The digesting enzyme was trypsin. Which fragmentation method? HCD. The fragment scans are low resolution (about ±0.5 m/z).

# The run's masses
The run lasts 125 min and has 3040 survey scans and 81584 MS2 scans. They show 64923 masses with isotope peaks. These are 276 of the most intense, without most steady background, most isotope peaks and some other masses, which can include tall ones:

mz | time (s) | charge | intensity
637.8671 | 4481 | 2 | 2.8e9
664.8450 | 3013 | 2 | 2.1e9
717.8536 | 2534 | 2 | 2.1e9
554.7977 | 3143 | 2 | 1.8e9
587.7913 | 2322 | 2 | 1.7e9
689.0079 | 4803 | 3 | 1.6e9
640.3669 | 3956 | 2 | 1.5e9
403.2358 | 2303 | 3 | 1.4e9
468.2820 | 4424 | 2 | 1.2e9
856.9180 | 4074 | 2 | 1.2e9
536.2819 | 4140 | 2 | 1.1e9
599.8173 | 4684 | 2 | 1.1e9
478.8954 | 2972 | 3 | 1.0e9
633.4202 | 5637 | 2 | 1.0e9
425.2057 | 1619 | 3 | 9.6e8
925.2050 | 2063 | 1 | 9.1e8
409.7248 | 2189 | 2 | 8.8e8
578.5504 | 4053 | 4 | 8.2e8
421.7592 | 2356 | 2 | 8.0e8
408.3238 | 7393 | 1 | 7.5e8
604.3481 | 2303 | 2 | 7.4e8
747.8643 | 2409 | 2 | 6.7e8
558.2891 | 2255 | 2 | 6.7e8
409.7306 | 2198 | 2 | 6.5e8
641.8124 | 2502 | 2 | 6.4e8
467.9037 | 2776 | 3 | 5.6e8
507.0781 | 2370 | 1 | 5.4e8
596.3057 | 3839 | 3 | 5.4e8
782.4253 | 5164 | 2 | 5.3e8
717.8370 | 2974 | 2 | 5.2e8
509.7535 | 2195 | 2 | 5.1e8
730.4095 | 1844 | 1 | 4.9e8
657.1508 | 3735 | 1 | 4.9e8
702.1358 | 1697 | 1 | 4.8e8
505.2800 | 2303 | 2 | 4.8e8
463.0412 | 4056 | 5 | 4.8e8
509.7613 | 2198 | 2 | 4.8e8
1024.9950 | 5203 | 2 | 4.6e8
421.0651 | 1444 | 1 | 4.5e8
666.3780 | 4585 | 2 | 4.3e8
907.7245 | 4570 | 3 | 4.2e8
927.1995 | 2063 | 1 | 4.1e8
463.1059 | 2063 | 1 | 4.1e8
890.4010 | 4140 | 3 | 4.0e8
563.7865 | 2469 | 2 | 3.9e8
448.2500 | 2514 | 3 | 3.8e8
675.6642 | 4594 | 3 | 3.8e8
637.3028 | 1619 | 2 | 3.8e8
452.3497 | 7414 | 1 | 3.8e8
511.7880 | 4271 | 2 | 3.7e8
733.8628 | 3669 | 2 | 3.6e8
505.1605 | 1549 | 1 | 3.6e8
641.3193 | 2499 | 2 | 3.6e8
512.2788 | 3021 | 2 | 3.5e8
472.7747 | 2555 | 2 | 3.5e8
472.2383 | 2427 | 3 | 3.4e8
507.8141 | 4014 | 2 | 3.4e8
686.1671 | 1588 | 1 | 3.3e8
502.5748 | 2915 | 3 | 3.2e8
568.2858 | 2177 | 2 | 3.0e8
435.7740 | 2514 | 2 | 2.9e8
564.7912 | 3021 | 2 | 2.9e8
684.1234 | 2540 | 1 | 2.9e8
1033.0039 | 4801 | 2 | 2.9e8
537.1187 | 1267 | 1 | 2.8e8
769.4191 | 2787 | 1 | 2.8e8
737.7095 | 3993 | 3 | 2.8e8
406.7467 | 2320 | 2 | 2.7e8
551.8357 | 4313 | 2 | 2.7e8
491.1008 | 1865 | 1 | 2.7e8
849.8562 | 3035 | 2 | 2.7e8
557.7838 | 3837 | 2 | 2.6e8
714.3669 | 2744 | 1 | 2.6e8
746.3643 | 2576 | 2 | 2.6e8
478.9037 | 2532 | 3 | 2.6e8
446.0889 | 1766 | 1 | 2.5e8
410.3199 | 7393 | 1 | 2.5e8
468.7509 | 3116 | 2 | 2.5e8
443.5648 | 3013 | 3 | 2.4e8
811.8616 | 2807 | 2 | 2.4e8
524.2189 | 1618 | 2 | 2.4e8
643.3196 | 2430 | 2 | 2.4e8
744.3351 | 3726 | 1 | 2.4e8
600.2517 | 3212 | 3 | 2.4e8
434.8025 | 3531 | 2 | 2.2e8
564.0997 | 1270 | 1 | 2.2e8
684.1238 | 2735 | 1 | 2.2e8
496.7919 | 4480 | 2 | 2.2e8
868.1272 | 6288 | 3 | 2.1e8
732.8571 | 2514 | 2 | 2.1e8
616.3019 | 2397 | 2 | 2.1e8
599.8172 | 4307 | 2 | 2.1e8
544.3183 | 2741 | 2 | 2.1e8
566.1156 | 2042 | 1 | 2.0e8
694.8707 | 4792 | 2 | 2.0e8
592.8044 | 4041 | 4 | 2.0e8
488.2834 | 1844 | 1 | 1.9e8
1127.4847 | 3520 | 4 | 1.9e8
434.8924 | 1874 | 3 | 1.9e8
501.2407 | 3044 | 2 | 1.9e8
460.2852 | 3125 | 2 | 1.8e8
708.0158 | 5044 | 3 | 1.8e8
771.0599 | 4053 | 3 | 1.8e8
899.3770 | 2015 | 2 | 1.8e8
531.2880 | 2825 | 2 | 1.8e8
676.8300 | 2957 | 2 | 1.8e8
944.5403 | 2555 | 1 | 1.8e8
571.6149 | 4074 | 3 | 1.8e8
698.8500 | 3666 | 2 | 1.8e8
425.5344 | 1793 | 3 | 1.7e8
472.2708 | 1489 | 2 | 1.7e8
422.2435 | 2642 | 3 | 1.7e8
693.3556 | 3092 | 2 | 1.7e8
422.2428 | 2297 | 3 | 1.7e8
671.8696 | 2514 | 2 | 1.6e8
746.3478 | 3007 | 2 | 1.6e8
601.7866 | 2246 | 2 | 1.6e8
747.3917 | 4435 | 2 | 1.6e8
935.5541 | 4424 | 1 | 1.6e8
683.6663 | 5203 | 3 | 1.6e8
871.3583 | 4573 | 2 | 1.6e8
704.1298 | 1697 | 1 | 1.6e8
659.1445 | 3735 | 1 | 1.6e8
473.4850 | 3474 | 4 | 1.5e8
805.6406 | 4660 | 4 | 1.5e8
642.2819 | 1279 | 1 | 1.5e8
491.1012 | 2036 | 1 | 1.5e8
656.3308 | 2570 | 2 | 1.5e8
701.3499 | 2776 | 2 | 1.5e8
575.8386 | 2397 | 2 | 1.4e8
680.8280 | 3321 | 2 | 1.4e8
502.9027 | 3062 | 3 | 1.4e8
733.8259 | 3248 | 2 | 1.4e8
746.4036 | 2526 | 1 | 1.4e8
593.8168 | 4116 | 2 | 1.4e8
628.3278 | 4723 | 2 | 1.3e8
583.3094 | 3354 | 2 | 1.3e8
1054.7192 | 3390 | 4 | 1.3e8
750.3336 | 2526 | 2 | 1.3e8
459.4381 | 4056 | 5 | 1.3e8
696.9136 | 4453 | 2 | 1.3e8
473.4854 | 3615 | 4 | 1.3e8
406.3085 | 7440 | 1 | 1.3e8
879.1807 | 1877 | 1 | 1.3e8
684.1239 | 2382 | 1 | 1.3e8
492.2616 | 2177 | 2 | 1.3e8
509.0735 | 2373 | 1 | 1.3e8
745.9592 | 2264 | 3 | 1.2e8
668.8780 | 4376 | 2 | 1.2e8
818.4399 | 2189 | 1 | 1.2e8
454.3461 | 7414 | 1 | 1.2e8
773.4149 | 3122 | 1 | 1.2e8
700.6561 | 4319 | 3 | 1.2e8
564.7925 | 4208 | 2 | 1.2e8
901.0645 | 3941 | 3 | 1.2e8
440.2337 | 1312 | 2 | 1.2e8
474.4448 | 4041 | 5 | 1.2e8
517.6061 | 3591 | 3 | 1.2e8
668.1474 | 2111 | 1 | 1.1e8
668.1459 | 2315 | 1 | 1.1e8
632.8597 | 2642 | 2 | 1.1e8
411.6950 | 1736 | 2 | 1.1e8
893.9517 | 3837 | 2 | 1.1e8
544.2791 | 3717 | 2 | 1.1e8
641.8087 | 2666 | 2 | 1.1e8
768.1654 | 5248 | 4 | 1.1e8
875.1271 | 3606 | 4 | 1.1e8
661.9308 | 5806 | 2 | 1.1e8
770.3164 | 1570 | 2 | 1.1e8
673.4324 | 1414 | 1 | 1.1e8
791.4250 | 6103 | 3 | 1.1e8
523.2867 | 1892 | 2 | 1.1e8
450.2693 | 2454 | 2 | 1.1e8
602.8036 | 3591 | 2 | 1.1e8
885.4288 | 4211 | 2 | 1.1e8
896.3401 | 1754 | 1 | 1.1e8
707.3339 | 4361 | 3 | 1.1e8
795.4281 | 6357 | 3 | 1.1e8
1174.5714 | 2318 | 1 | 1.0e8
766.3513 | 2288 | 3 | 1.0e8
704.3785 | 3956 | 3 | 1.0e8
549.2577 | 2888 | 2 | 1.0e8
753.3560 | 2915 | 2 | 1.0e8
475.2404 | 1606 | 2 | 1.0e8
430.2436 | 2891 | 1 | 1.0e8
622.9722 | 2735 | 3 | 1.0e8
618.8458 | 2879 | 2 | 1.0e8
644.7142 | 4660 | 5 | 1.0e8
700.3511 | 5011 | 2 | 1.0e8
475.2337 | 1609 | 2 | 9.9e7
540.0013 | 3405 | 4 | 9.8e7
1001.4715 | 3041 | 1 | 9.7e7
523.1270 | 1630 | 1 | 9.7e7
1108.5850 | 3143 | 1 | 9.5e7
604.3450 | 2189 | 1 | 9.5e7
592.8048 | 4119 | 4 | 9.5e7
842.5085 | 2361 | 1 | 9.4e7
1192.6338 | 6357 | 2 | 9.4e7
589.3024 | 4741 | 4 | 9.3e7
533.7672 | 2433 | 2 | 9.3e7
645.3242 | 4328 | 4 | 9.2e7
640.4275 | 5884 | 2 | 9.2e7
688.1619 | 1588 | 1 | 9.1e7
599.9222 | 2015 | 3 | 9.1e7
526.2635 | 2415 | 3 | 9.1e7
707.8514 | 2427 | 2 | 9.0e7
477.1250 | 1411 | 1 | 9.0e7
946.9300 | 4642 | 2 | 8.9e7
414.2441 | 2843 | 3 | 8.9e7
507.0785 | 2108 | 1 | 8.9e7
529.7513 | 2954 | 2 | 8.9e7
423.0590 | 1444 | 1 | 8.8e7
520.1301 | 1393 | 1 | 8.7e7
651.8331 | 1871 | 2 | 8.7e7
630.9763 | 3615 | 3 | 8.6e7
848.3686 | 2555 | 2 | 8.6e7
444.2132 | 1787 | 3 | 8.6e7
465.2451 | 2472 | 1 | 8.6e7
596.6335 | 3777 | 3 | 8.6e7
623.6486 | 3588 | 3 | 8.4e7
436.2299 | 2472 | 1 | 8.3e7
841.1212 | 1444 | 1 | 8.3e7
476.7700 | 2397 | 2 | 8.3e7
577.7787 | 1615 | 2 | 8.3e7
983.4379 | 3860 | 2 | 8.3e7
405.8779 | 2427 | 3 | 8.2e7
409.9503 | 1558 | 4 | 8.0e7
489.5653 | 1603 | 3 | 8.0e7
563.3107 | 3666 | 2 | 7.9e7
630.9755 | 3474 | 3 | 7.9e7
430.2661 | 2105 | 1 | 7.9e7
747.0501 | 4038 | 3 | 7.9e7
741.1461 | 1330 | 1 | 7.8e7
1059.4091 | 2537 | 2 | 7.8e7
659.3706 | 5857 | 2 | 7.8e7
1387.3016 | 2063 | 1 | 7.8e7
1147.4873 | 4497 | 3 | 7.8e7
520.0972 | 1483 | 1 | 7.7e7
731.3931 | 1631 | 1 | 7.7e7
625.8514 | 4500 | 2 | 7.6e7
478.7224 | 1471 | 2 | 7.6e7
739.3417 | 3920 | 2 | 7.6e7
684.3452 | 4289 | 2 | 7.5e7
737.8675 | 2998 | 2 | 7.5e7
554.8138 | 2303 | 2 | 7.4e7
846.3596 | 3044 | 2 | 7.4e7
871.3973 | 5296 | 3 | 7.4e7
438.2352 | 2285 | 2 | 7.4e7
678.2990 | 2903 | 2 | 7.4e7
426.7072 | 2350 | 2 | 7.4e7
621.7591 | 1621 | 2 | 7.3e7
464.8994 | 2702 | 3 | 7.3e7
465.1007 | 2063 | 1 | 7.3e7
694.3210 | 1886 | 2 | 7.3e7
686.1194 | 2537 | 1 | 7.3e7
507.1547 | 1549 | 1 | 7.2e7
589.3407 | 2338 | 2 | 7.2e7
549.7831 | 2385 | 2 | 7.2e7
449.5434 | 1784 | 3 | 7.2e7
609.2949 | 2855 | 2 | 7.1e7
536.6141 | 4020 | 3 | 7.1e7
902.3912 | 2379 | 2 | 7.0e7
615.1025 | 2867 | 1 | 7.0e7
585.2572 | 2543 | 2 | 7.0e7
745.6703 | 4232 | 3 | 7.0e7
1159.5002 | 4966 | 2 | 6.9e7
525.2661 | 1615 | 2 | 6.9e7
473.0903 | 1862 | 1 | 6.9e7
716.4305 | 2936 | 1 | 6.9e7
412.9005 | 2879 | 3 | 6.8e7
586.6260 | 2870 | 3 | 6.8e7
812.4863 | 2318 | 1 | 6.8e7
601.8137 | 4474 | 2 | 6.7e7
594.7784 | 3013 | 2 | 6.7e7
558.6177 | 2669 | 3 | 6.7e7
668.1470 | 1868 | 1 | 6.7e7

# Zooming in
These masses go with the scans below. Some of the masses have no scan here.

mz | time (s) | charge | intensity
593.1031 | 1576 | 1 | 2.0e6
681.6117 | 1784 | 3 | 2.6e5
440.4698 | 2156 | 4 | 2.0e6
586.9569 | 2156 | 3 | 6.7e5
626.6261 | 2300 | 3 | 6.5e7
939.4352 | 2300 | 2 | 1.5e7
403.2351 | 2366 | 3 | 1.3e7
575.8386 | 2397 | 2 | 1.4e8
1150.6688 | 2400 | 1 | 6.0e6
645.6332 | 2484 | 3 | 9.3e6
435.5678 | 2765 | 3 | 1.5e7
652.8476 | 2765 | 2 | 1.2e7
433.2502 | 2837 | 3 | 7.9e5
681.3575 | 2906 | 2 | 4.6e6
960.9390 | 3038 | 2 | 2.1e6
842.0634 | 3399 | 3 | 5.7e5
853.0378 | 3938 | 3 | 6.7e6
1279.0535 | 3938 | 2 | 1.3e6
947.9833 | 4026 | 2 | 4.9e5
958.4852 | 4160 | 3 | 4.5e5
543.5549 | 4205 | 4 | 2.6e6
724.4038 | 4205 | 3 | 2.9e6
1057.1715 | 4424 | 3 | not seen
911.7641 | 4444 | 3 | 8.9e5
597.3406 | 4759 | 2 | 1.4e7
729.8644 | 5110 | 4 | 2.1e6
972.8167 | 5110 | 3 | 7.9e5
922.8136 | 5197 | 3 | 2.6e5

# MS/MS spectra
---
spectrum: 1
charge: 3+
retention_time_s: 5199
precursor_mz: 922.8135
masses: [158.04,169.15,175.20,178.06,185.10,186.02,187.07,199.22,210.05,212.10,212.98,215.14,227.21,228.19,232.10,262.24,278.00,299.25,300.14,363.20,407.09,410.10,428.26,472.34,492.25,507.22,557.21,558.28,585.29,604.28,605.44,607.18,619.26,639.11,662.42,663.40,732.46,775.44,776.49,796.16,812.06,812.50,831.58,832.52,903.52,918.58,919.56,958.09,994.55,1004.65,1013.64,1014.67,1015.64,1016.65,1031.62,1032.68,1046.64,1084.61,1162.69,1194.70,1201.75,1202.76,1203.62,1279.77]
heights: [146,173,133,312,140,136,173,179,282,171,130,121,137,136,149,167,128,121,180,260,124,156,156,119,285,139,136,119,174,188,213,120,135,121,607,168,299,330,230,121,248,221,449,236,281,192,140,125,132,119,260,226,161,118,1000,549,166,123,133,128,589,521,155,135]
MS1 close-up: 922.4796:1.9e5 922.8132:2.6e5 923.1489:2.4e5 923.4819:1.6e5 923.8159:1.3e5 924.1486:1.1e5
Possible peptides: {"KGSQAFLVSIYNEQGIQQIGLEMGR": 0.99}
Assigned peaks:
175.20: y1 +R
232.10: y2 +G
363.20: y3 +M
492.25: y4 +E
605.44: y5 +L
662.42: y6 +G
775.44: y7 +I
903.52: y8 +Q
1201.75: y11 +GIQ
472.34: b5
619.26: b6 +F
732.46: b7 +L
831.58: b8 +V
918.58: b9 +S
1194.70: b11 +IY
812.06: b15²⁺
215.14: y2-NH3
169.15: b2-NH3
1013.64: b10-H2O or y9-H2O
1031.62: y9 or b10
663.40: y6 isotope
832.52: b8 isotope
919.56: b9 isotope

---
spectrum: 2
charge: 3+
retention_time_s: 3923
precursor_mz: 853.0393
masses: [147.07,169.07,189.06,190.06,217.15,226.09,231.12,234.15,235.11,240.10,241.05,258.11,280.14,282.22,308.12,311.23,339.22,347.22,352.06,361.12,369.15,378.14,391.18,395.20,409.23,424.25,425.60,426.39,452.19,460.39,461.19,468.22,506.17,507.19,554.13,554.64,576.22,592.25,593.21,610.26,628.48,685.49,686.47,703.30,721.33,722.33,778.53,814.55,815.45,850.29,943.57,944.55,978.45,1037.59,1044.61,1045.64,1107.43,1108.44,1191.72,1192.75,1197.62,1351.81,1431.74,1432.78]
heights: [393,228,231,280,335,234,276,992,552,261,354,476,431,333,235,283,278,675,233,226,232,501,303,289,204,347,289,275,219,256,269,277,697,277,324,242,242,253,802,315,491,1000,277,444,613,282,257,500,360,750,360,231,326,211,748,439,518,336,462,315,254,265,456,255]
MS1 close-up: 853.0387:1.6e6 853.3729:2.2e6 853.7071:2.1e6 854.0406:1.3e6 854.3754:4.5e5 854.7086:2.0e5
Possible peptides: {"(+57.02)-C(+57.02)C(+57.02)QSQEQEVC(+57.02)FTEEGPALISK": 0.90}
Assigned peaks:
147.07: y1 +K
234.15: y2 +S
347.22: y3 +I
460.39: y4 +L
628.48: y6 +PA
685.49: y7 +G
814.55: y8 +E
943.57: y9 +E
1044.61: y10 +T
1191.72: y11 +F
1351.81: y12 +C(+57.02)
378.14: b2 +(+57.02)-C(+57.02)C(+57.02)
506.17: b3 +Q
593.21: b4 +S
721.33: b5 +Q
850.29: b6 +E
978.45: b7 +Q
1107.43: b8 +E
576.22: b4-NH3
703.30: b5-H2O
361.12: b5²⁺ or b2-NH3
507.19: b3 isotope
686.47: y7 isotope
722.33: b5 isotope
944.55: y9 isotope
1045.64: y10 isotope
1108.44: b8 isotope
1192.75: y11 isotope

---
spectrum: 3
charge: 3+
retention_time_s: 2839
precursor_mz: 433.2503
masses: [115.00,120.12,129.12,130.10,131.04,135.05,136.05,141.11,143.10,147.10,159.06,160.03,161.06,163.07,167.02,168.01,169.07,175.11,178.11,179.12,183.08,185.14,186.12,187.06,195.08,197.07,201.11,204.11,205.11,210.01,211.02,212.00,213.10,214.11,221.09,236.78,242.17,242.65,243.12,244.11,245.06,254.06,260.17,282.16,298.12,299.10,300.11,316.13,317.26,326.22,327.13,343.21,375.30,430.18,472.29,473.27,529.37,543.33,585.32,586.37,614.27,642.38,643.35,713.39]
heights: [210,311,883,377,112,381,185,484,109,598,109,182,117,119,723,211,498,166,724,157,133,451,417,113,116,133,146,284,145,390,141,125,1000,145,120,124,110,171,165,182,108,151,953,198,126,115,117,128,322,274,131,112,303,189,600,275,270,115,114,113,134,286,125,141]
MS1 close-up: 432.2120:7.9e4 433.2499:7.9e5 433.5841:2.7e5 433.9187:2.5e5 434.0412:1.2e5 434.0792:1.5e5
Possible peptides: {"VLKE(+57.02)DALPDLK": 0.35, "VLKED(+57.02)ALPDLK": 0.25, "VLK(+57.02)EDALPDLK": 0.10}
Positional isomers that this scan does not fully resolve.
Assigned peaks (best match):
147.10: y1 +K
260.17: y2 +L
375.30: y3 +D
472.29: y4 +P
236.78: y4²⁺
585.32: y5 +L
543.33: y9²⁺
213.10: b2 +VL
642.38: b5 +KE(+57.02)D
713.39: b6 +A
129.12: y1-H2O
242.17: y2-H2O
243.12: y2-NH3
185.14: a2
643.35: b5 isotope

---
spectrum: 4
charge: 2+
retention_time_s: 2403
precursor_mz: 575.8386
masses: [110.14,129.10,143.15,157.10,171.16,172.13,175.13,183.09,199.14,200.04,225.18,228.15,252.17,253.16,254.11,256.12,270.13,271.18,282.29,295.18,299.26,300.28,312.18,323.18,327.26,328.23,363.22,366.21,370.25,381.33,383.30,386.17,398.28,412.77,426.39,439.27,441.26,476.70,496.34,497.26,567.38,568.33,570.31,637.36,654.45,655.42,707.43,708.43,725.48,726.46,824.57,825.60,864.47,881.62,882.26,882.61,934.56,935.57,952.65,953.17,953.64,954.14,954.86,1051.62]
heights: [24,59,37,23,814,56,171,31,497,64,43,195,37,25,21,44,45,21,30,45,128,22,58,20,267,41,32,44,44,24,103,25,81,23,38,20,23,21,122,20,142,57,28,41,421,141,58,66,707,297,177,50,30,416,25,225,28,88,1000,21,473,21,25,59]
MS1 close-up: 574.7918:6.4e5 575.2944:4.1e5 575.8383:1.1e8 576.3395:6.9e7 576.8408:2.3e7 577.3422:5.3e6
Possible peptides: {"VVAGVASALAHR": 0.99}
Assigned peaks:
175.13: y1 +R
312.18: y2 +H
383.30: y3 +A
496.34: y4 +L
567.38: y5 +A
654.45: y6 +S
725.48: y7 +A
363.22: y7²⁺
824.57: y8 +V
412.77: y8²⁺
881.62: y9 +G
441.26: y9²⁺
952.65: y10 +A
1051.62: y11 +V
199.14: b2 +VV
270.13: b3 +A
327.26: b4 +G
426.39: b5 +V
157.10: y1-H2O
295.18: y2-NH3
366.21: y3-NH3
707.43: y7-H2O
708.43: y7-NH3
864.47: y9-NH3
934.56: y10-H2O
935.57: y10-NH3
252.17: b3-H2O
171.16: a2
299.26: a4
398.28: a5
110.14: imm. H
568.33: y5 isotope
726.46: y7 isotope
825.60: y8 isotope

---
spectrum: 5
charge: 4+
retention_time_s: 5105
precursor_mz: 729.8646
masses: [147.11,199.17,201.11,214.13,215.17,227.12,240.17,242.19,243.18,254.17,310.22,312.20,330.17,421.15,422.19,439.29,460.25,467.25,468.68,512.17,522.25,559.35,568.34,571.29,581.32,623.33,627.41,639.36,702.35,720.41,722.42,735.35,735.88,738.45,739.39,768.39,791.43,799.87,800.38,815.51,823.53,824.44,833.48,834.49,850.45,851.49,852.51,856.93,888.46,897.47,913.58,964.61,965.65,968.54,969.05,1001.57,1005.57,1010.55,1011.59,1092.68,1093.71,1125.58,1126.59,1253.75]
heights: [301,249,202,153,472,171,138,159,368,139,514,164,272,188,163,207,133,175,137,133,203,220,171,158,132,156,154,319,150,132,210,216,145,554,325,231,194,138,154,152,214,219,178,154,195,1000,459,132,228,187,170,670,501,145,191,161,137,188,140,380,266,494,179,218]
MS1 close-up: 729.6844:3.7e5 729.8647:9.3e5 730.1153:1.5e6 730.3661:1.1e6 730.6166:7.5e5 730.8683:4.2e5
Possible peptides: {"LEAAHTDLLQLLESEKDLEEAEEYK": 0.99}
Assigned peaks:
147.11: y1 +K
310.22: y2 +Y
439.29: y3 +E
568.34: y4 +E
639.36: y5 +A
768.39: y6 +E
897.47: y7 +E
1010.55: y8 +L
1125.58: y9 +D
1253.75: y10 +K
627.41: y10²⁺
735.35: y12²⁺ +SE
799.87: y13²⁺ +E
243.18: b2 +LE
522.25: b5 +AAH
623.33: b6 +T
312.20: b6²⁺
738.45: b7 +D
851.49: b8 +L
964.61: b9 +L
1092.68: b10 +Q
720.41: b7-H2O
833.48: b8-H2O
1001.57: b18-H2O²⁺
215.17: a2
823.53: a8 or b15-H2O²⁺
739.39: b7 isotope
852.51: b8 isotope
965.65: b9 isotope
1011.59: y8 isotope
1093.71: b10 isotope
1126.59: y9 isotope

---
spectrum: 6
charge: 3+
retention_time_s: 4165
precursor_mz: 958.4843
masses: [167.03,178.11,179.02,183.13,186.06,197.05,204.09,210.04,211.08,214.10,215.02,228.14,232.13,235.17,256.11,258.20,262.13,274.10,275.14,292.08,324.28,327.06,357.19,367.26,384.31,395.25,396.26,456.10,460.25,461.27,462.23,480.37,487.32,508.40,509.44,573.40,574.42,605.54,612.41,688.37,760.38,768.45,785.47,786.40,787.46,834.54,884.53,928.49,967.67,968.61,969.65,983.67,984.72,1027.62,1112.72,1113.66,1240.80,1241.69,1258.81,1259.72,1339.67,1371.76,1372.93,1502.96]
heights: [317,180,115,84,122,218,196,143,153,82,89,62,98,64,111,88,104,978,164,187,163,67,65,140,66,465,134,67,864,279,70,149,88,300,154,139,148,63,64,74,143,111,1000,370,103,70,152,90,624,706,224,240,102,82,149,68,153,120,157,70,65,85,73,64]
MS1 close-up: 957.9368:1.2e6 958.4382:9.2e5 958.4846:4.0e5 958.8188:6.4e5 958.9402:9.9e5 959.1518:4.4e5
Possible peptides: {"KASNPDFPAVSSGIYVQEVVPNSPSQR": 0.99}
Assigned peaks:
487.32: y4
574.42: y5 +S
688.37: y6 +N
785.47: y7 +P
884.53: y8 +V
983.67: y9 +V
1112.72: y10 +E
1240.80: y11 +Q
1502.96: y13 +YV
760.38: b7
928.49: b9 +PA
1027.62: b10 +V
1258.81: b13 +SSG
1371.76: b14 +I
384.31: b4-NH3
480.37: b5-H2O
786.40: y7 isotope
984.72: y9 isotope
1113.66: y10 isotope
1241.69: y11 isotope
1259.72: b13 isotope
1372.93: b14 isotope

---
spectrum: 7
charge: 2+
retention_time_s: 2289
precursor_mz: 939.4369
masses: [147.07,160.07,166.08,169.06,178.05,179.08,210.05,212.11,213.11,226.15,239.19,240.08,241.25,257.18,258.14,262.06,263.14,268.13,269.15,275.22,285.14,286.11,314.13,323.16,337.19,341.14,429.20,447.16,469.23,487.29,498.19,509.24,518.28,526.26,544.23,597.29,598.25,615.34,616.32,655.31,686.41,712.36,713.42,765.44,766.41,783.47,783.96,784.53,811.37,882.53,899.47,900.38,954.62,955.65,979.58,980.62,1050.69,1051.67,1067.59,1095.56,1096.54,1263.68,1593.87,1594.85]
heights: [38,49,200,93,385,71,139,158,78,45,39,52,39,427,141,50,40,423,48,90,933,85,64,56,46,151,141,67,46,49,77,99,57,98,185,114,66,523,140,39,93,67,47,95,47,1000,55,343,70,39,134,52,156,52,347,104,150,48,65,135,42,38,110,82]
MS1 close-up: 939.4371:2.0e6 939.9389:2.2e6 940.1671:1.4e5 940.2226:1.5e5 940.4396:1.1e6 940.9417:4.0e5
Possible peptides: {"FHPDTDDAPVPAPAGDQK": 0.99}
Assigned peaks:
147.07: y1 +K
275.22: y2 +Q
447.16: y4 +GD
518.28: y5 +A
615.34: y6 +P
686.41: y7 +A
783.47: y8 +P
882.53: y9 +V
979.58: y10 +P
1050.69: y11 +A
526.26: y11²⁺
1593.87: y16
285.14: b2 +FH
899.47: b8
1095.56: b10 +PV
429.20: y4-H2O
765.44: y8-H2O
811.37: b7-NH3
257.18: a2
469.23: a4
1067.59: a10
616.32: y6 isotope
900.38: b8 isotope
980.62: y10 isotope
1051.67: y11 isotope
1096.54: b10 isotope
1594.85: y16 isotope

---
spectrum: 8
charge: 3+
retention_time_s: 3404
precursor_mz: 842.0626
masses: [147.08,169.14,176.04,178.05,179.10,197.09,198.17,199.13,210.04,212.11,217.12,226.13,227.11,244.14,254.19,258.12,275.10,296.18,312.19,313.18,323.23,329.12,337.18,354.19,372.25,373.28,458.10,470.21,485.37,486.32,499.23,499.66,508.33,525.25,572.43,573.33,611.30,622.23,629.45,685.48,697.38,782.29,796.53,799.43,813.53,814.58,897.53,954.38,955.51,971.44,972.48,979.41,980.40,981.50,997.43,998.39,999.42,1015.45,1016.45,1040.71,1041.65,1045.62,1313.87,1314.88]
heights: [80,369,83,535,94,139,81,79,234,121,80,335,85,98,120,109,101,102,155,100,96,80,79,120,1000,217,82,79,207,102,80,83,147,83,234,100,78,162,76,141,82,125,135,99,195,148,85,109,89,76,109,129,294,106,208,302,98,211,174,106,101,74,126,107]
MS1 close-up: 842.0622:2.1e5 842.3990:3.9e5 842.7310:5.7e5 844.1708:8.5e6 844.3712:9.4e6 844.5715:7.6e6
Possible peptides: {"QGHSDNC(+57.02)DTPVGSENLQLSLPQK": 0.99}
Assigned peaks:
147.08: y1 +K
275.10: y2 +Q
372.25: y3 +P
485.37: y4 +L
572.43: y5 +S
685.48: y6 +L
813.53: y7 +Q
1040.71: y9 +NL
1313.87: y12 +GSE
323.23: b3 +QGH
525.25: b5 +SD
799.43: b7 +NC(+57.02)
1015.45: b9 +DT
796.53: y7-NH3
169.14: b2-NH3
622.23: b6-NH3
782.29: b7-NH3
997.43: b9-H2O
998.39: b9-NH3
499.23: b9-H2O²⁺
611.30: a6
508.33: b9²⁺ or b5-NH3
373.28: y3 isotope
573.33: y5 isotope
999.42: b9-NH3 isotope
1016.45: b9 isotope
1314.88: y12 isotope

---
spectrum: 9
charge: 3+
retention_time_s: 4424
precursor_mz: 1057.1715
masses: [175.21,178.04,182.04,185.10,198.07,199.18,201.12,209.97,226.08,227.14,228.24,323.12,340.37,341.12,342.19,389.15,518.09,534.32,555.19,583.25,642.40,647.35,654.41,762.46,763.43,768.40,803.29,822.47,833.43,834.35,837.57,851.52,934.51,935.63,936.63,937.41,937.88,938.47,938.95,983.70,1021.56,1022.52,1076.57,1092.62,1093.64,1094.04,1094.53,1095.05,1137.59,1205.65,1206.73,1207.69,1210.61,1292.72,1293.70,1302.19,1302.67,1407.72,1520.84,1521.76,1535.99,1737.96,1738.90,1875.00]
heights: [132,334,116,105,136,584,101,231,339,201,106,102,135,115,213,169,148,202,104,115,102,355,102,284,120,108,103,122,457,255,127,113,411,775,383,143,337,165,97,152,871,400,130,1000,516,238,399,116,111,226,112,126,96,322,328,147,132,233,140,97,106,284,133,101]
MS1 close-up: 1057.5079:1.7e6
Possible peptides: {"LLDPQNTNSPLTHGC(+57.02)LDSLASTADIC(+57.02)QAR with an M+1 precursor": 0.80}
Assigned peaks:
175.21: y1 +R
534.32: y4 +C(+57.02)QA
647.35: y5 +I
762.46: y6 +D
833.43: y7 +A
934.51: y8 +T
1021.56: y9 +S
1092.62: y10 +A
1205.65: y11 +L
1292.72: y12 +S
1407.72: y13 +D
1520.84: y14 +L
1737.96: y16 +GC(+57.02)
1875.00: y17 +H
937.88: y17²⁺
342.19: b3 +LLD
199.18: a2
763.43: y6 isotope
834.35: y7 isotope
1022.52: y9 isotope
1206.73: y11 isotope
1521.76: y14 isotope
1738.90: y16 isotope

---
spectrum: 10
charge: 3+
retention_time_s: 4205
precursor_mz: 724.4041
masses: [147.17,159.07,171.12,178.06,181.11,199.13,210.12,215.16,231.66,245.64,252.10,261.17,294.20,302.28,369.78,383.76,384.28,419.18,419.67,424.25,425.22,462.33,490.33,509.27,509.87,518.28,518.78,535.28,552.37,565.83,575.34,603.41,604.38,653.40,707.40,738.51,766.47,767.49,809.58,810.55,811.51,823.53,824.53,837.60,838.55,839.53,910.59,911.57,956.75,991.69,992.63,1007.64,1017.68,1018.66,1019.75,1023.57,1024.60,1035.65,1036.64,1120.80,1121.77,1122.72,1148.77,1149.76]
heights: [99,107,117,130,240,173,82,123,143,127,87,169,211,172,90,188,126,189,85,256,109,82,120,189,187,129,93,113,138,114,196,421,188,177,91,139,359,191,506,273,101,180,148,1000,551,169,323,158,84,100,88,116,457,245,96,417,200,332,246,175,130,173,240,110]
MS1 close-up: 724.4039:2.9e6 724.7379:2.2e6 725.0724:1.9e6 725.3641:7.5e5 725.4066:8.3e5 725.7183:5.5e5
Possible peptides: {"RHPVLYAPTILSVATQYNK": 0.99}
Assigned peaks:
147.17: y1 +K
261.17: y2 +N
424.25: y3 +Y
552.37: y4 +Q
653.40: y5 +T
823.53: y7 +VA
910.59: y8 +S
1023.57: y9 +L
294.20: b2 +RH
490.33: b4 +PV
603.41: b5 +L
302.28: b5²⁺
766.47: b6 +Y
837.60: b7 +A
1035.65: b9 +PT
518.28: b9²⁺
1148.77: b10 +I
535.28: y4-NH3
707.40: y6-NH3
462.33: a4
738.51: a6
383.76: b6²⁺ or b10³⁺
604.38: b5 isotope
767.49: b6 isotope
838.55: b7 isotope
911.57: y8 isotope
1024.60: y9 isotope
1036.64: b9 isotope
1149.76: b10 isotope

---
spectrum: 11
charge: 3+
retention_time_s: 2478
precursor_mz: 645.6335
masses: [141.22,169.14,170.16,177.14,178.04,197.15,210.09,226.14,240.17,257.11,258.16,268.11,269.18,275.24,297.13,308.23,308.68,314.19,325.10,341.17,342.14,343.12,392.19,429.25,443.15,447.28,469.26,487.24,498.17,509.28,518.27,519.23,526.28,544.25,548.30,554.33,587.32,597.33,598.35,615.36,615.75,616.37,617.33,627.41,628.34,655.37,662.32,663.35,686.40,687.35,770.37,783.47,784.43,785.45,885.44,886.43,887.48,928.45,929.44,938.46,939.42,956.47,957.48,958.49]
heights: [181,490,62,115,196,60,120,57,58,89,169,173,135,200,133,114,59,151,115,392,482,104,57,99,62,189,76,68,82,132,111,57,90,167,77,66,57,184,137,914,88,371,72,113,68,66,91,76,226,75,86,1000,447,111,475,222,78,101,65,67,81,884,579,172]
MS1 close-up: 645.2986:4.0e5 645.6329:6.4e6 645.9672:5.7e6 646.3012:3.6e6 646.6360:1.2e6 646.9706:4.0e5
Possible peptides: none found

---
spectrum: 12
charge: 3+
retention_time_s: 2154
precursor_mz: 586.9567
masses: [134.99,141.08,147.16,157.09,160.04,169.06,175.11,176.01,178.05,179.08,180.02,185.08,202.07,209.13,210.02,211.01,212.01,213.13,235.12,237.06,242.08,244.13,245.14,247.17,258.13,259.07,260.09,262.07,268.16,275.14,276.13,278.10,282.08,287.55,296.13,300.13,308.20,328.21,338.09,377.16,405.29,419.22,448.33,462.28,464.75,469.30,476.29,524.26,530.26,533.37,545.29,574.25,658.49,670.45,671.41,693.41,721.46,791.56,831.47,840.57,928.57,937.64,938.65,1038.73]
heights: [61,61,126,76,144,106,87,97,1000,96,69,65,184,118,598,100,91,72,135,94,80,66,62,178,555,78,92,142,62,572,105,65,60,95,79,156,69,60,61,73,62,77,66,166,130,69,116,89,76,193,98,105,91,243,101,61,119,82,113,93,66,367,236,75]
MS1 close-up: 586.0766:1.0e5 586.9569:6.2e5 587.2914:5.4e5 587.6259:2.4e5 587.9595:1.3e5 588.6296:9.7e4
Possible peptides: {"HHPSDFTPAVHASLDK": 0.99}
Assigned peaks:
147.16: y1 +K
262.07: y2 +D
462.28: y4 +SL
533.37: y5 +A
670.45: y6 +H
840.57: y8 +AV
937.64: y9 +P
469.30: y9²⁺
1038.73: y10 +T
275.14: b2 +HH
574.25: b5 +PSD
721.46: b6 +F
545.29: b10²⁺
244.13: y2-H2O
247.17: a2
671.41: y6 isotope
938.65: y9 isotope

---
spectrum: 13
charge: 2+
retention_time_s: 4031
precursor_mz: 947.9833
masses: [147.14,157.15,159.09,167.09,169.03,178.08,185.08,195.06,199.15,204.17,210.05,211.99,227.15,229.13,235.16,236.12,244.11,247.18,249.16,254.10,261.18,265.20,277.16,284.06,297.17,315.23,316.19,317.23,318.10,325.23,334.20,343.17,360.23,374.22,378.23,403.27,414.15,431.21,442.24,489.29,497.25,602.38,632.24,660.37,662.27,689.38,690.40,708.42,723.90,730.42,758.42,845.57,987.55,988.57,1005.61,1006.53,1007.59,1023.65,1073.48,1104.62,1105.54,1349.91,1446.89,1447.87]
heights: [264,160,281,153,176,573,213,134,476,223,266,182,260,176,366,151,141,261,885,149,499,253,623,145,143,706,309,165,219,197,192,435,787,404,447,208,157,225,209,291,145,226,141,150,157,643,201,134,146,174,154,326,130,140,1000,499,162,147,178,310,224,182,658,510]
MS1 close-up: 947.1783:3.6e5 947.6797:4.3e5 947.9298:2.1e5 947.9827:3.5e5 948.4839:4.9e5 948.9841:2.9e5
Possible peptides: {"IYTAPSSAVC(+57.02)GVSLDIGGK": 0.99}
Assigned peaks:
147.14: y1 +K
204.17: y2 +G
261.18: y3 +G
374.22: y4 +I
489.29: y5 +D
602.38: y6 +L
689.38: y7 +S
845.57: y9 +GV
1005.61: y10 +C(+57.02)
1104.62: y11 +V
1446.89: y15
723.90: y15²⁺
277.16: b2 +IY
378.23: b3 +T
244.11: y3-NH3
987.55: y10-H2O
988.57: y10-NH3
360.23: b3-H2O
431.21: b4-H2O
249.16: a2
690.40: y7 isotope
1006.53: y10 isotope
1105.54: y11 isotope
1447.87: y15 isotope

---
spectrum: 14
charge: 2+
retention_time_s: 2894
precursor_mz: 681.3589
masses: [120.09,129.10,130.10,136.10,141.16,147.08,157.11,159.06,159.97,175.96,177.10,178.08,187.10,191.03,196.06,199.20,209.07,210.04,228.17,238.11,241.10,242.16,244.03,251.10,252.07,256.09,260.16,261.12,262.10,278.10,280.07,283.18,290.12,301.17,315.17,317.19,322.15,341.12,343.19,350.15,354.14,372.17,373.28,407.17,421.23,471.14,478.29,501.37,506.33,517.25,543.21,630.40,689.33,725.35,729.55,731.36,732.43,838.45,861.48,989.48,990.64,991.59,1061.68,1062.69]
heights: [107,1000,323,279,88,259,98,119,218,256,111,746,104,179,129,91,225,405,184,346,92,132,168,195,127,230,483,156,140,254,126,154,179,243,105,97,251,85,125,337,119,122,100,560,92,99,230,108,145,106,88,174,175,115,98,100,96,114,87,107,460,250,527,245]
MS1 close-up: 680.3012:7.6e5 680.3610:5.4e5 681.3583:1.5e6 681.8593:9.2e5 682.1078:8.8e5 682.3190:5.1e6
Possible peptides: {"D(+57.02)KATC(+57.02)VEQILK": 0.30, "DK(+57.02)ATC(+57.02)VEQILK": 0.25, "(+57.02)-DKATC(+57.02)VEQILK": 0.20}
Positional isomers that this scan does not fully resolve.
Assigned peaks (best match):
147.08: y1 +K
260.16: y2 +L
501.37: y4 +QI
630.40: y5 +E
729.55: y6 +V
990.64: y8 +TC(+57.02)
1061.68: y9 +A
301.17: b2 +D(+57.02)K
372.17: b3 +A
861.48: b7
989.48: b8 +Q
129.10: y1-H2O
242.16: y2-H2O
283.18: b2-H2O
354.14: b3-H2O
991.59: y8 isotope
1062.69: y9 isotope

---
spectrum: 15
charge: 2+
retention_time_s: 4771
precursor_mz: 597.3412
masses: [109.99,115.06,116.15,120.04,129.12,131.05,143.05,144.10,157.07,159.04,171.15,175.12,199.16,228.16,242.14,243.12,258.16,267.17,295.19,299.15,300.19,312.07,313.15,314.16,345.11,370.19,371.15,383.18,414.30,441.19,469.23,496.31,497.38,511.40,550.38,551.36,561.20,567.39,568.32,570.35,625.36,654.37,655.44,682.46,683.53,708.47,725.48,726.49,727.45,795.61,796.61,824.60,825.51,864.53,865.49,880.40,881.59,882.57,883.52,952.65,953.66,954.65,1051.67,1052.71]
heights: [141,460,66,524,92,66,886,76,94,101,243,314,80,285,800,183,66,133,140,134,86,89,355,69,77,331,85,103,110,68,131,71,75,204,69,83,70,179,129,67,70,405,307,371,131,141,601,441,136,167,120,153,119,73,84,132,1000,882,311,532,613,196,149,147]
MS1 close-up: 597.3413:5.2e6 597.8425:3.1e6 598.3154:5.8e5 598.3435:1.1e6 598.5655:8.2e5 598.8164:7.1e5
Relative to scan 4, the neutral mass is about 43.01 Da heavier. Shared peaks include scan 4's y4, y5, y6, y7, y8, y9, y10 and y11. Moved by the same mass: scan 4's b2 to 242.14, b3 to 313.15, b4 to 370.19, b5 to 469.23.
Possible peptides: {"(+43.01)-VVAGVASALAHR": 0.90}
Assigned peaks:
175.12: y1 +R
312.07: y2 +H
383.18: y3 +A
496.31: y4 +L
567.39: y5 +A
654.37: y6 +S
725.48: y7 +A
824.60: y8 +V
881.59: y9 +G
952.65: y10 +A
1051.67: y11 +V
143.05: b1 +(+43.01)-V
242.14: b2 +V
313.15: b3 +A
370.19: b4 +G
469.23: b5 +V
157.07: y1-H2O
550.38: y5-NH3
708.47: y7-NH3
115.06: a1
295.19: b3-H2O or y2-NH3
109.99: imm. H
371.15: b4 isotope

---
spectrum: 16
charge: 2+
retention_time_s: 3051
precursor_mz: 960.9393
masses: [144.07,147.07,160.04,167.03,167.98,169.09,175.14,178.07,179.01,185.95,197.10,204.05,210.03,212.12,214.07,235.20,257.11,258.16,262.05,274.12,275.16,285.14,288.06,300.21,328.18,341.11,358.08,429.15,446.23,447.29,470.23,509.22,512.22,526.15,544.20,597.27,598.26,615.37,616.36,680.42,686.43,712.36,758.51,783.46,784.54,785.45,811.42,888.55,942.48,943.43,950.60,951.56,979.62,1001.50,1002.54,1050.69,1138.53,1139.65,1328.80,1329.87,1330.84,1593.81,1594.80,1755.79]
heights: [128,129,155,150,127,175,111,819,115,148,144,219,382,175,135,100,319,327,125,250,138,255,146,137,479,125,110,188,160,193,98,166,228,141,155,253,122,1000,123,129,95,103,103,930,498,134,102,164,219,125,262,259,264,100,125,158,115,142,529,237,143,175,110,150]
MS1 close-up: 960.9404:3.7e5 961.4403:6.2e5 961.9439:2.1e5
Compared with scan 7, the neutral mass is about 43.00 Da heavier. Recurring here: scan 7's y1, y4, y6, y7, y8, y10, y11 and y16. Shifted by that mass: scan 7's b2 to 328.18, b8 to 942.48, b10 to 1138.53.
Possible peptides: {"(+43.01)-FHPDTDDAPVPAPAGDQK": 0.80}
Assigned peaks:
147.07: y1 +K
447.29: y4 +GDQ
615.37: y6 +PA
686.43: y7 +A
783.46: y8 +P
979.62: y10 +PV
1050.69: y11 +A
1593.81: y16
328.18: b2 +(+43.01)-FH
942.48: b8
1138.53: b10 +PV
257.11: y2-H2O
258.16: y2-NH3
597.27: y6-H2O
300.21: a2
512.22: a4
598.26: y6-H2O isotope
616.36: y6 isotope
784.54: y8 isotope
943.43: b8 isotope
1594.80: y16 isotope

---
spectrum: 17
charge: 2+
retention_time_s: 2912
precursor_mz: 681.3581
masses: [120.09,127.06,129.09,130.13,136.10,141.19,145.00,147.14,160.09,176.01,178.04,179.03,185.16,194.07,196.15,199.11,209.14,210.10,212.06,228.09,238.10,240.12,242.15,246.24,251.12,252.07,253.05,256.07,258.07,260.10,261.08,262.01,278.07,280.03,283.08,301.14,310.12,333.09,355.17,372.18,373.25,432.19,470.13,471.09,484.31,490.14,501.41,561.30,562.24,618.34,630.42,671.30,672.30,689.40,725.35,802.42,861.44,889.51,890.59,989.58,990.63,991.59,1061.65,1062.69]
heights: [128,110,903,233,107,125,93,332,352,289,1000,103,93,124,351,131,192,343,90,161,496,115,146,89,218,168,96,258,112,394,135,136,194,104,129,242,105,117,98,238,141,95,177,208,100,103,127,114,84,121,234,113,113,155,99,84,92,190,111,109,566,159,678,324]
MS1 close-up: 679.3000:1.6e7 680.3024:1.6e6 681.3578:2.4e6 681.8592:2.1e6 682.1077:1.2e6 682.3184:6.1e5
Possible peptides: {"(+57.02)-DKATC(+57.02)VEQILK": 0.25, "D(+57.02)KATC(+57.02)VEQILK": 0.25, "DK(+57.02)ATC(+57.02)VEQILK": 0.20}
Positional isomers that this scan does not fully resolve.
Assigned peaks (best match):
147.14: y1 +K
260.10: y2 +L
501.41: y4 +QI
630.42: y5 +E
889.51: y7 +C(+57.02)V
990.63: y8 +T
1061.65: y9 +A
301.14: b2 +(+57.02)-DK
372.18: b3 +A
861.44: b7
989.58: b8 +Q
129.09: y1-H2O
484.31: y4-NH3
283.08: b2-H2O
355.17: b3-NH3
145.00: a1
890.59: y7 isotope
991.59: y8 isotope
1062.69: y9 isotope

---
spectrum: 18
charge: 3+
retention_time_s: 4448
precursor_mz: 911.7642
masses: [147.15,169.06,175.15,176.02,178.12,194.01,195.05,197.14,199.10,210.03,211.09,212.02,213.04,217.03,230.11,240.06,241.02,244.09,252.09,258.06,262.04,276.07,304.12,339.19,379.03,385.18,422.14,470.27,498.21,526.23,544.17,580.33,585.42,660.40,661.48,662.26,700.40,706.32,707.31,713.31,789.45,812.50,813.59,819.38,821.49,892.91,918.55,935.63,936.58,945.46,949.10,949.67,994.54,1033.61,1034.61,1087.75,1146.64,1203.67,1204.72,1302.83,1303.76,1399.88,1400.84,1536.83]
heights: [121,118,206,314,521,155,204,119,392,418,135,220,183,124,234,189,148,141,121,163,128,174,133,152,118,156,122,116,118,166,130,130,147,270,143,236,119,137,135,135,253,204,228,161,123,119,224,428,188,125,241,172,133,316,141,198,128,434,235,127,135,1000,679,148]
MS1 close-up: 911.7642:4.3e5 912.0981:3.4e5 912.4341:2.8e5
Possible peptides: {"QESSEYIISC(+57.02)HPVGIDEEPLQFR": 0.99}
Assigned peaks:
175.15: y1 +R
660.40: y5
789.45: y6 +E
918.55: y7 +E
1033.61: y8 +D
1146.64: y9 +I
1203.67: y10 +G
1302.83: y11 +V
1399.88: y12 +P
700.40: y12²⁺
1536.83: y13 +H
892.91: y15²⁺ +SC(+57.02)
949.10: y16²⁺ +I
258.06: b2 +QE
544.17: b5-NH3
706.32: b6-H2O
819.38: b7-H2O
230.11: a2
661.48: y5 isotope
1034.61: y8 isotope
1204.72: y10 isotope
1400.84: y12 isotope

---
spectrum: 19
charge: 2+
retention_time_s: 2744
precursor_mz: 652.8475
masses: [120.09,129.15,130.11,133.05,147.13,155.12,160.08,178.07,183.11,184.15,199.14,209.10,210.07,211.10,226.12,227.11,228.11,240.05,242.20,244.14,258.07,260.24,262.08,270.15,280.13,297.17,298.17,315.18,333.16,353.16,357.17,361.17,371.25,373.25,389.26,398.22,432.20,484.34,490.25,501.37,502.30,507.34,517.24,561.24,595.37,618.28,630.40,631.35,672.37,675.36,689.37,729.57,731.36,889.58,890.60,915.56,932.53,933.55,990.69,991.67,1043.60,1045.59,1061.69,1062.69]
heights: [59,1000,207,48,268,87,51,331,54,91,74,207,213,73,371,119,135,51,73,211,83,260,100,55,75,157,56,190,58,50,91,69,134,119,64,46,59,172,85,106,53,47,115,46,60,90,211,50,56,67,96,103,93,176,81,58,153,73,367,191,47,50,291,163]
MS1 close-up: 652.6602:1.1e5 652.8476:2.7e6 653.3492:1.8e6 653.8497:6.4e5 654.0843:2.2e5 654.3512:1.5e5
Possible peptides: {"DKATC(+57.02)VEQILK": 0.99}
Assigned peaks:
147.13: y1 +K
260.24: y2 +L
373.25: y3 +I
501.37: y4 +Q
630.40: y5 +E
729.57: y6 +V
889.58: y7 +C(+57.02)
990.69: y8 +T
1061.69: y9 +A
595.37: y10²⁺ +K
244.14: b2 +DK
315.18: b3 +A
675.36: b6 +TC(+57.02)V
932.53: b8 +EQ
1045.59: b9 +I
129.15: y1-H2O
242.20: y2-H2O
484.34: y4-NH3
1043.60: y9-H2O
226.12: b2-H2O
297.17: b3-H2O
398.22: b4-H2O
915.56: b8-NH3
631.35: y5 isotope
890.60: y7 isotope
933.55: b8 isotope
991.67: y8 isotope
1062.69: y9 isotope

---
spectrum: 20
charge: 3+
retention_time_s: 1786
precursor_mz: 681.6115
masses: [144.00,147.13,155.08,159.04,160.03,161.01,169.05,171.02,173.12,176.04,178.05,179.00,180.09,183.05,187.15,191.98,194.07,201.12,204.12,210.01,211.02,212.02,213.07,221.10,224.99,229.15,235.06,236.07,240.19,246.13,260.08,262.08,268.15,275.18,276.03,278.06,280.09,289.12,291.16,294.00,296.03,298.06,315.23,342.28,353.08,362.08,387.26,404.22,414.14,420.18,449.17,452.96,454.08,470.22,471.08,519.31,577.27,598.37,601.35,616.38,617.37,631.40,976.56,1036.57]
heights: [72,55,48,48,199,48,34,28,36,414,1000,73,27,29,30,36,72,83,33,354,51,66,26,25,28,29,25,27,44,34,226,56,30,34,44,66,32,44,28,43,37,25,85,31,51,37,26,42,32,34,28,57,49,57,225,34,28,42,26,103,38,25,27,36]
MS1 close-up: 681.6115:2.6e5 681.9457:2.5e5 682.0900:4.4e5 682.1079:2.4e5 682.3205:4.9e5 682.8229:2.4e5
Possible peptides: {"C(+57.02)C(+57.02)QAGC(+57.02)ATVC(+57.02)QMPN(+0.98)EKK": 0.85}
Assigned peaks:
147.13: y1 +K
275.18: y2 +K
404.22: y3 +E
519.31: y4 +N(+0.98)
260.08: y4²⁺
616.38: y5 +P
449.17: b3 +C(+57.02)C(+57.02)Q
577.27: b5 +AG
617.37: y5 isotope

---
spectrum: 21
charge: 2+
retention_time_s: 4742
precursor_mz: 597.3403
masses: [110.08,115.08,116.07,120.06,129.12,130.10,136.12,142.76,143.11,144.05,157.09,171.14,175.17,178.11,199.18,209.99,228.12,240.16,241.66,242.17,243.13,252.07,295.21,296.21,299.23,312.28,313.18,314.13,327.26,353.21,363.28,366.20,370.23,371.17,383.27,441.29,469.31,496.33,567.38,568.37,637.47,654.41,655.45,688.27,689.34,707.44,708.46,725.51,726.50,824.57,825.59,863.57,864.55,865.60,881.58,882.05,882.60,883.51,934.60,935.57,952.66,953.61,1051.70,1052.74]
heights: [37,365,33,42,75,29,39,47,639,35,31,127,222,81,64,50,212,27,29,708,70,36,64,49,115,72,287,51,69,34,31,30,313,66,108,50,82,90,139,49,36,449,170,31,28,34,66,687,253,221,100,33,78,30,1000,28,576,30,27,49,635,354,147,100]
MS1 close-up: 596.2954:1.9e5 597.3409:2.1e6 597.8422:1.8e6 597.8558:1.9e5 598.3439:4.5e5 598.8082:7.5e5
The same precursor as scan 15 and at about the same time. The peaks in common include that scan's y4, y5, y6, y7, y8, y9, y10 and y11.
Possible peptides: {"(+43.01)-VVAGVASALAHR": 0.85}
Assigned peaks:
175.17: y1 +R
312.28: y2 +H
383.27: y3 +A
496.33: y4 +L
567.38: y5 +A
654.41: y6 +S
725.51: y7 +A
363.28: y7²⁺
824.57: y8 +V
881.58: y9 +G
952.66: y10 +A
1051.70: y11 +V
143.11: b1 +(+43.01)-V
242.17: b2 +V
313.18: b3 +A
370.23: b4 +G
469.31: b5 +V
157.09: y1-H2O
366.20: y3-NH3
637.47: y6-NH3
707.44: y7-H2O
708.46: y7-NH3
863.57: y9-H2O
934.60: y10-H2O
935.57: y10-NH3
115.08: a1
110.08: imm. H
371.17: b4 isotope
568.37: y5 isotope
655.45: y6 isotope
726.50: y7 isotope
825.59: y8 isotope
953.61: y10 isotope
1052.74: y11 isotope

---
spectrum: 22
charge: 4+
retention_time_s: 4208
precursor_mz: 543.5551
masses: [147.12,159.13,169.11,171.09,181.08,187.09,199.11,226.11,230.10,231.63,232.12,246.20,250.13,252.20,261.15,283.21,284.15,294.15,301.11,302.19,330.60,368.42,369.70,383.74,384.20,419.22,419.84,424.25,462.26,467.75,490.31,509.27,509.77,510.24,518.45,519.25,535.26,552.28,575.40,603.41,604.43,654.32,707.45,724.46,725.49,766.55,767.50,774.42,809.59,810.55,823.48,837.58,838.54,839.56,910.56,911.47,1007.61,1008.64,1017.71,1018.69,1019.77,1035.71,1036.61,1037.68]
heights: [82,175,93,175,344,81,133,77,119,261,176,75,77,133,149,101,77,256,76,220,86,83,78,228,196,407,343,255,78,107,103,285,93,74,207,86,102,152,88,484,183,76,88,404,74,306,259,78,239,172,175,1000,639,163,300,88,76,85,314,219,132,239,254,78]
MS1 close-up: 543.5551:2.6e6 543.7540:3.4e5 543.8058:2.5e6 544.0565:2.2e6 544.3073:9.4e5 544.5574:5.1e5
The same neutral mass as scan 10, at another charge and at about the same time. The peaks in common include that scan's b9, b9²⁺, y1, y2, y3, y4, y7 and y8.
Possible peptides: {"RHPVLYAPTILSVATQYNK": 0.99}
Assigned peaks:
147.12: y1 +K
261.15: y2 +N
424.25: y3 +Y
552.28: y4 +Q
724.46: y6 +AT
823.48: y7 +V
910.56: y8 +S
294.15: b2 +RH
490.31: b4 +PV
603.41: b5 +L
302.19: b5²⁺
766.55: b6 +Y
837.58: b7 +A
419.22: b7²⁺
1035.71: b9 +PT
518.45: b9²⁺
707.45: y6-NH3
809.59: a7
383.74: b6²⁺ or b10³⁺
604.43: b5 isotope
725.49: y6 isotope
838.54: b7 isotope
911.47: y8 isotope

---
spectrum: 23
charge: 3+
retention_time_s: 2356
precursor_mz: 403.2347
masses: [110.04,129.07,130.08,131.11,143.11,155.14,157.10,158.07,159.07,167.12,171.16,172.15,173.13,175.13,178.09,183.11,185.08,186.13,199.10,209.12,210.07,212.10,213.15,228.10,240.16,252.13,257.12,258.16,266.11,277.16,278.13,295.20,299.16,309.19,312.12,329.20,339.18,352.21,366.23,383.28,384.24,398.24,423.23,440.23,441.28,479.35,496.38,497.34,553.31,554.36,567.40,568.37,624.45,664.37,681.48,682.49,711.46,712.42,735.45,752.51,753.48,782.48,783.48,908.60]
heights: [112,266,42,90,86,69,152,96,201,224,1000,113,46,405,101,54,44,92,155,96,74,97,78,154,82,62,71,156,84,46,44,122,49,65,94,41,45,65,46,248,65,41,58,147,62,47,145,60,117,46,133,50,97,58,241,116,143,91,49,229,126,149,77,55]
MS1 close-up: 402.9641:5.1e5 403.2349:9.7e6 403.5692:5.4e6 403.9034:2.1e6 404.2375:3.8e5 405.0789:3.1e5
Possible peptides: {"VVTGVANALAHR": 0.85}
Assigned peaks:
175.13: y1 +R
383.28: y3 +AH
496.38: y4 +L
567.40: y5 +A
681.48: y6 +N
228.10: y6³⁺
752.51: y7 +A
908.60: y9 +GV
199.10: b2 +VV
295.20: y2-NH3
366.23: y3-NH3
479.35: y4-NH3
664.37: y6-NH3
735.45: y7-NH3
339.18: b4-H2O
171.16: a2
312.12: y2 or b7-H2O²⁺
110.04: imm. H
384.24: y3 isotope
497.34: y4 isotope
568.37: y5 isotope
682.49: y6 isotope
753.48: y7 isotope

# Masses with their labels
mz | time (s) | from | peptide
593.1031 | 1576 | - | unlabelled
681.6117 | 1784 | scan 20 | C(+57.02)C(+57.02)QAGC(+57.02)ATVC(+57.02)QMPN(+0.98)EKK
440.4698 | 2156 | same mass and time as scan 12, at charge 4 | HHPSDFTPAVHASLDK
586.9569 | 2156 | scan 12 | HHPSDFTPAVHASLDK
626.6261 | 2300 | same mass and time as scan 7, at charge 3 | FHPDTDDAPVPAPAGDQK
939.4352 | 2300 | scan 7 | FHPDTDDAPVPAPAGDQK
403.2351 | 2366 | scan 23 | VVTGVANALAHR
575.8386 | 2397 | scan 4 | VVAGVASALAHR
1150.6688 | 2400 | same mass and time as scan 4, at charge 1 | VVAGVASALAHR
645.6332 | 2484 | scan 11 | unlabelled
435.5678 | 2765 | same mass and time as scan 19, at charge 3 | DKATC(+57.02)VEQILK
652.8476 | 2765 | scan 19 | DKATC(+57.02)VEQILK
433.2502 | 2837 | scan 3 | VLKE(+57.02)DALPDLK (only a guess)
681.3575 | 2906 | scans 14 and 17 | D(+57.02)KATC(+57.02)VEQILK (only a guess)
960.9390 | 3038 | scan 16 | (+43.01)-FHPDTDDAPVPAPAGDQK (uncertain)
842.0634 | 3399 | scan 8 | QGHSDNC(+57.02)DTPVGSENLQLSLPQK
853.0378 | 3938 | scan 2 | (+57.02)-C(+57.02)C(+57.02)QSQEQEVC(+57.02)FTEEGPALISK
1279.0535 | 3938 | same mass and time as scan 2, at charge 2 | (+57.02)-C(+57.02)C(+57.02)QSQEQEVC(+57.02)FTEEGPALISK
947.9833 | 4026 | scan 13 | IYTAPSSAVC(+57.02)GVSLDIGGK
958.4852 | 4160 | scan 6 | KASNPDFPAVSSGIYVQEVVPNSPSQR
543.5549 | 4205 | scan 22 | RHPVLYAPTILSVATQYNK
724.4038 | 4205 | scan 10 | RHPVLYAPTILSVATQYNK
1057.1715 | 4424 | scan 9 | LLDPQNTNSPLTHGC(+57.02)LDSLASTADIC(+57.02)QAR with an M+1 precursor (uncertain)
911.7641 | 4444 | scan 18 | QESSEYIISC(+57.02)HPVGIDEEPLQFR
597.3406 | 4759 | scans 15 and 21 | (+43.01)-VVAGVASALAHR
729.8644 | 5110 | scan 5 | LEAAHTDLLQLLESEKDLEEAEEYK
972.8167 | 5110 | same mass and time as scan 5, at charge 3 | LEAAHTDLLQLLESEKDLEEAEEYK
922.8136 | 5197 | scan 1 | KGSQAFLVSIYNEQGIQQIGLEMGR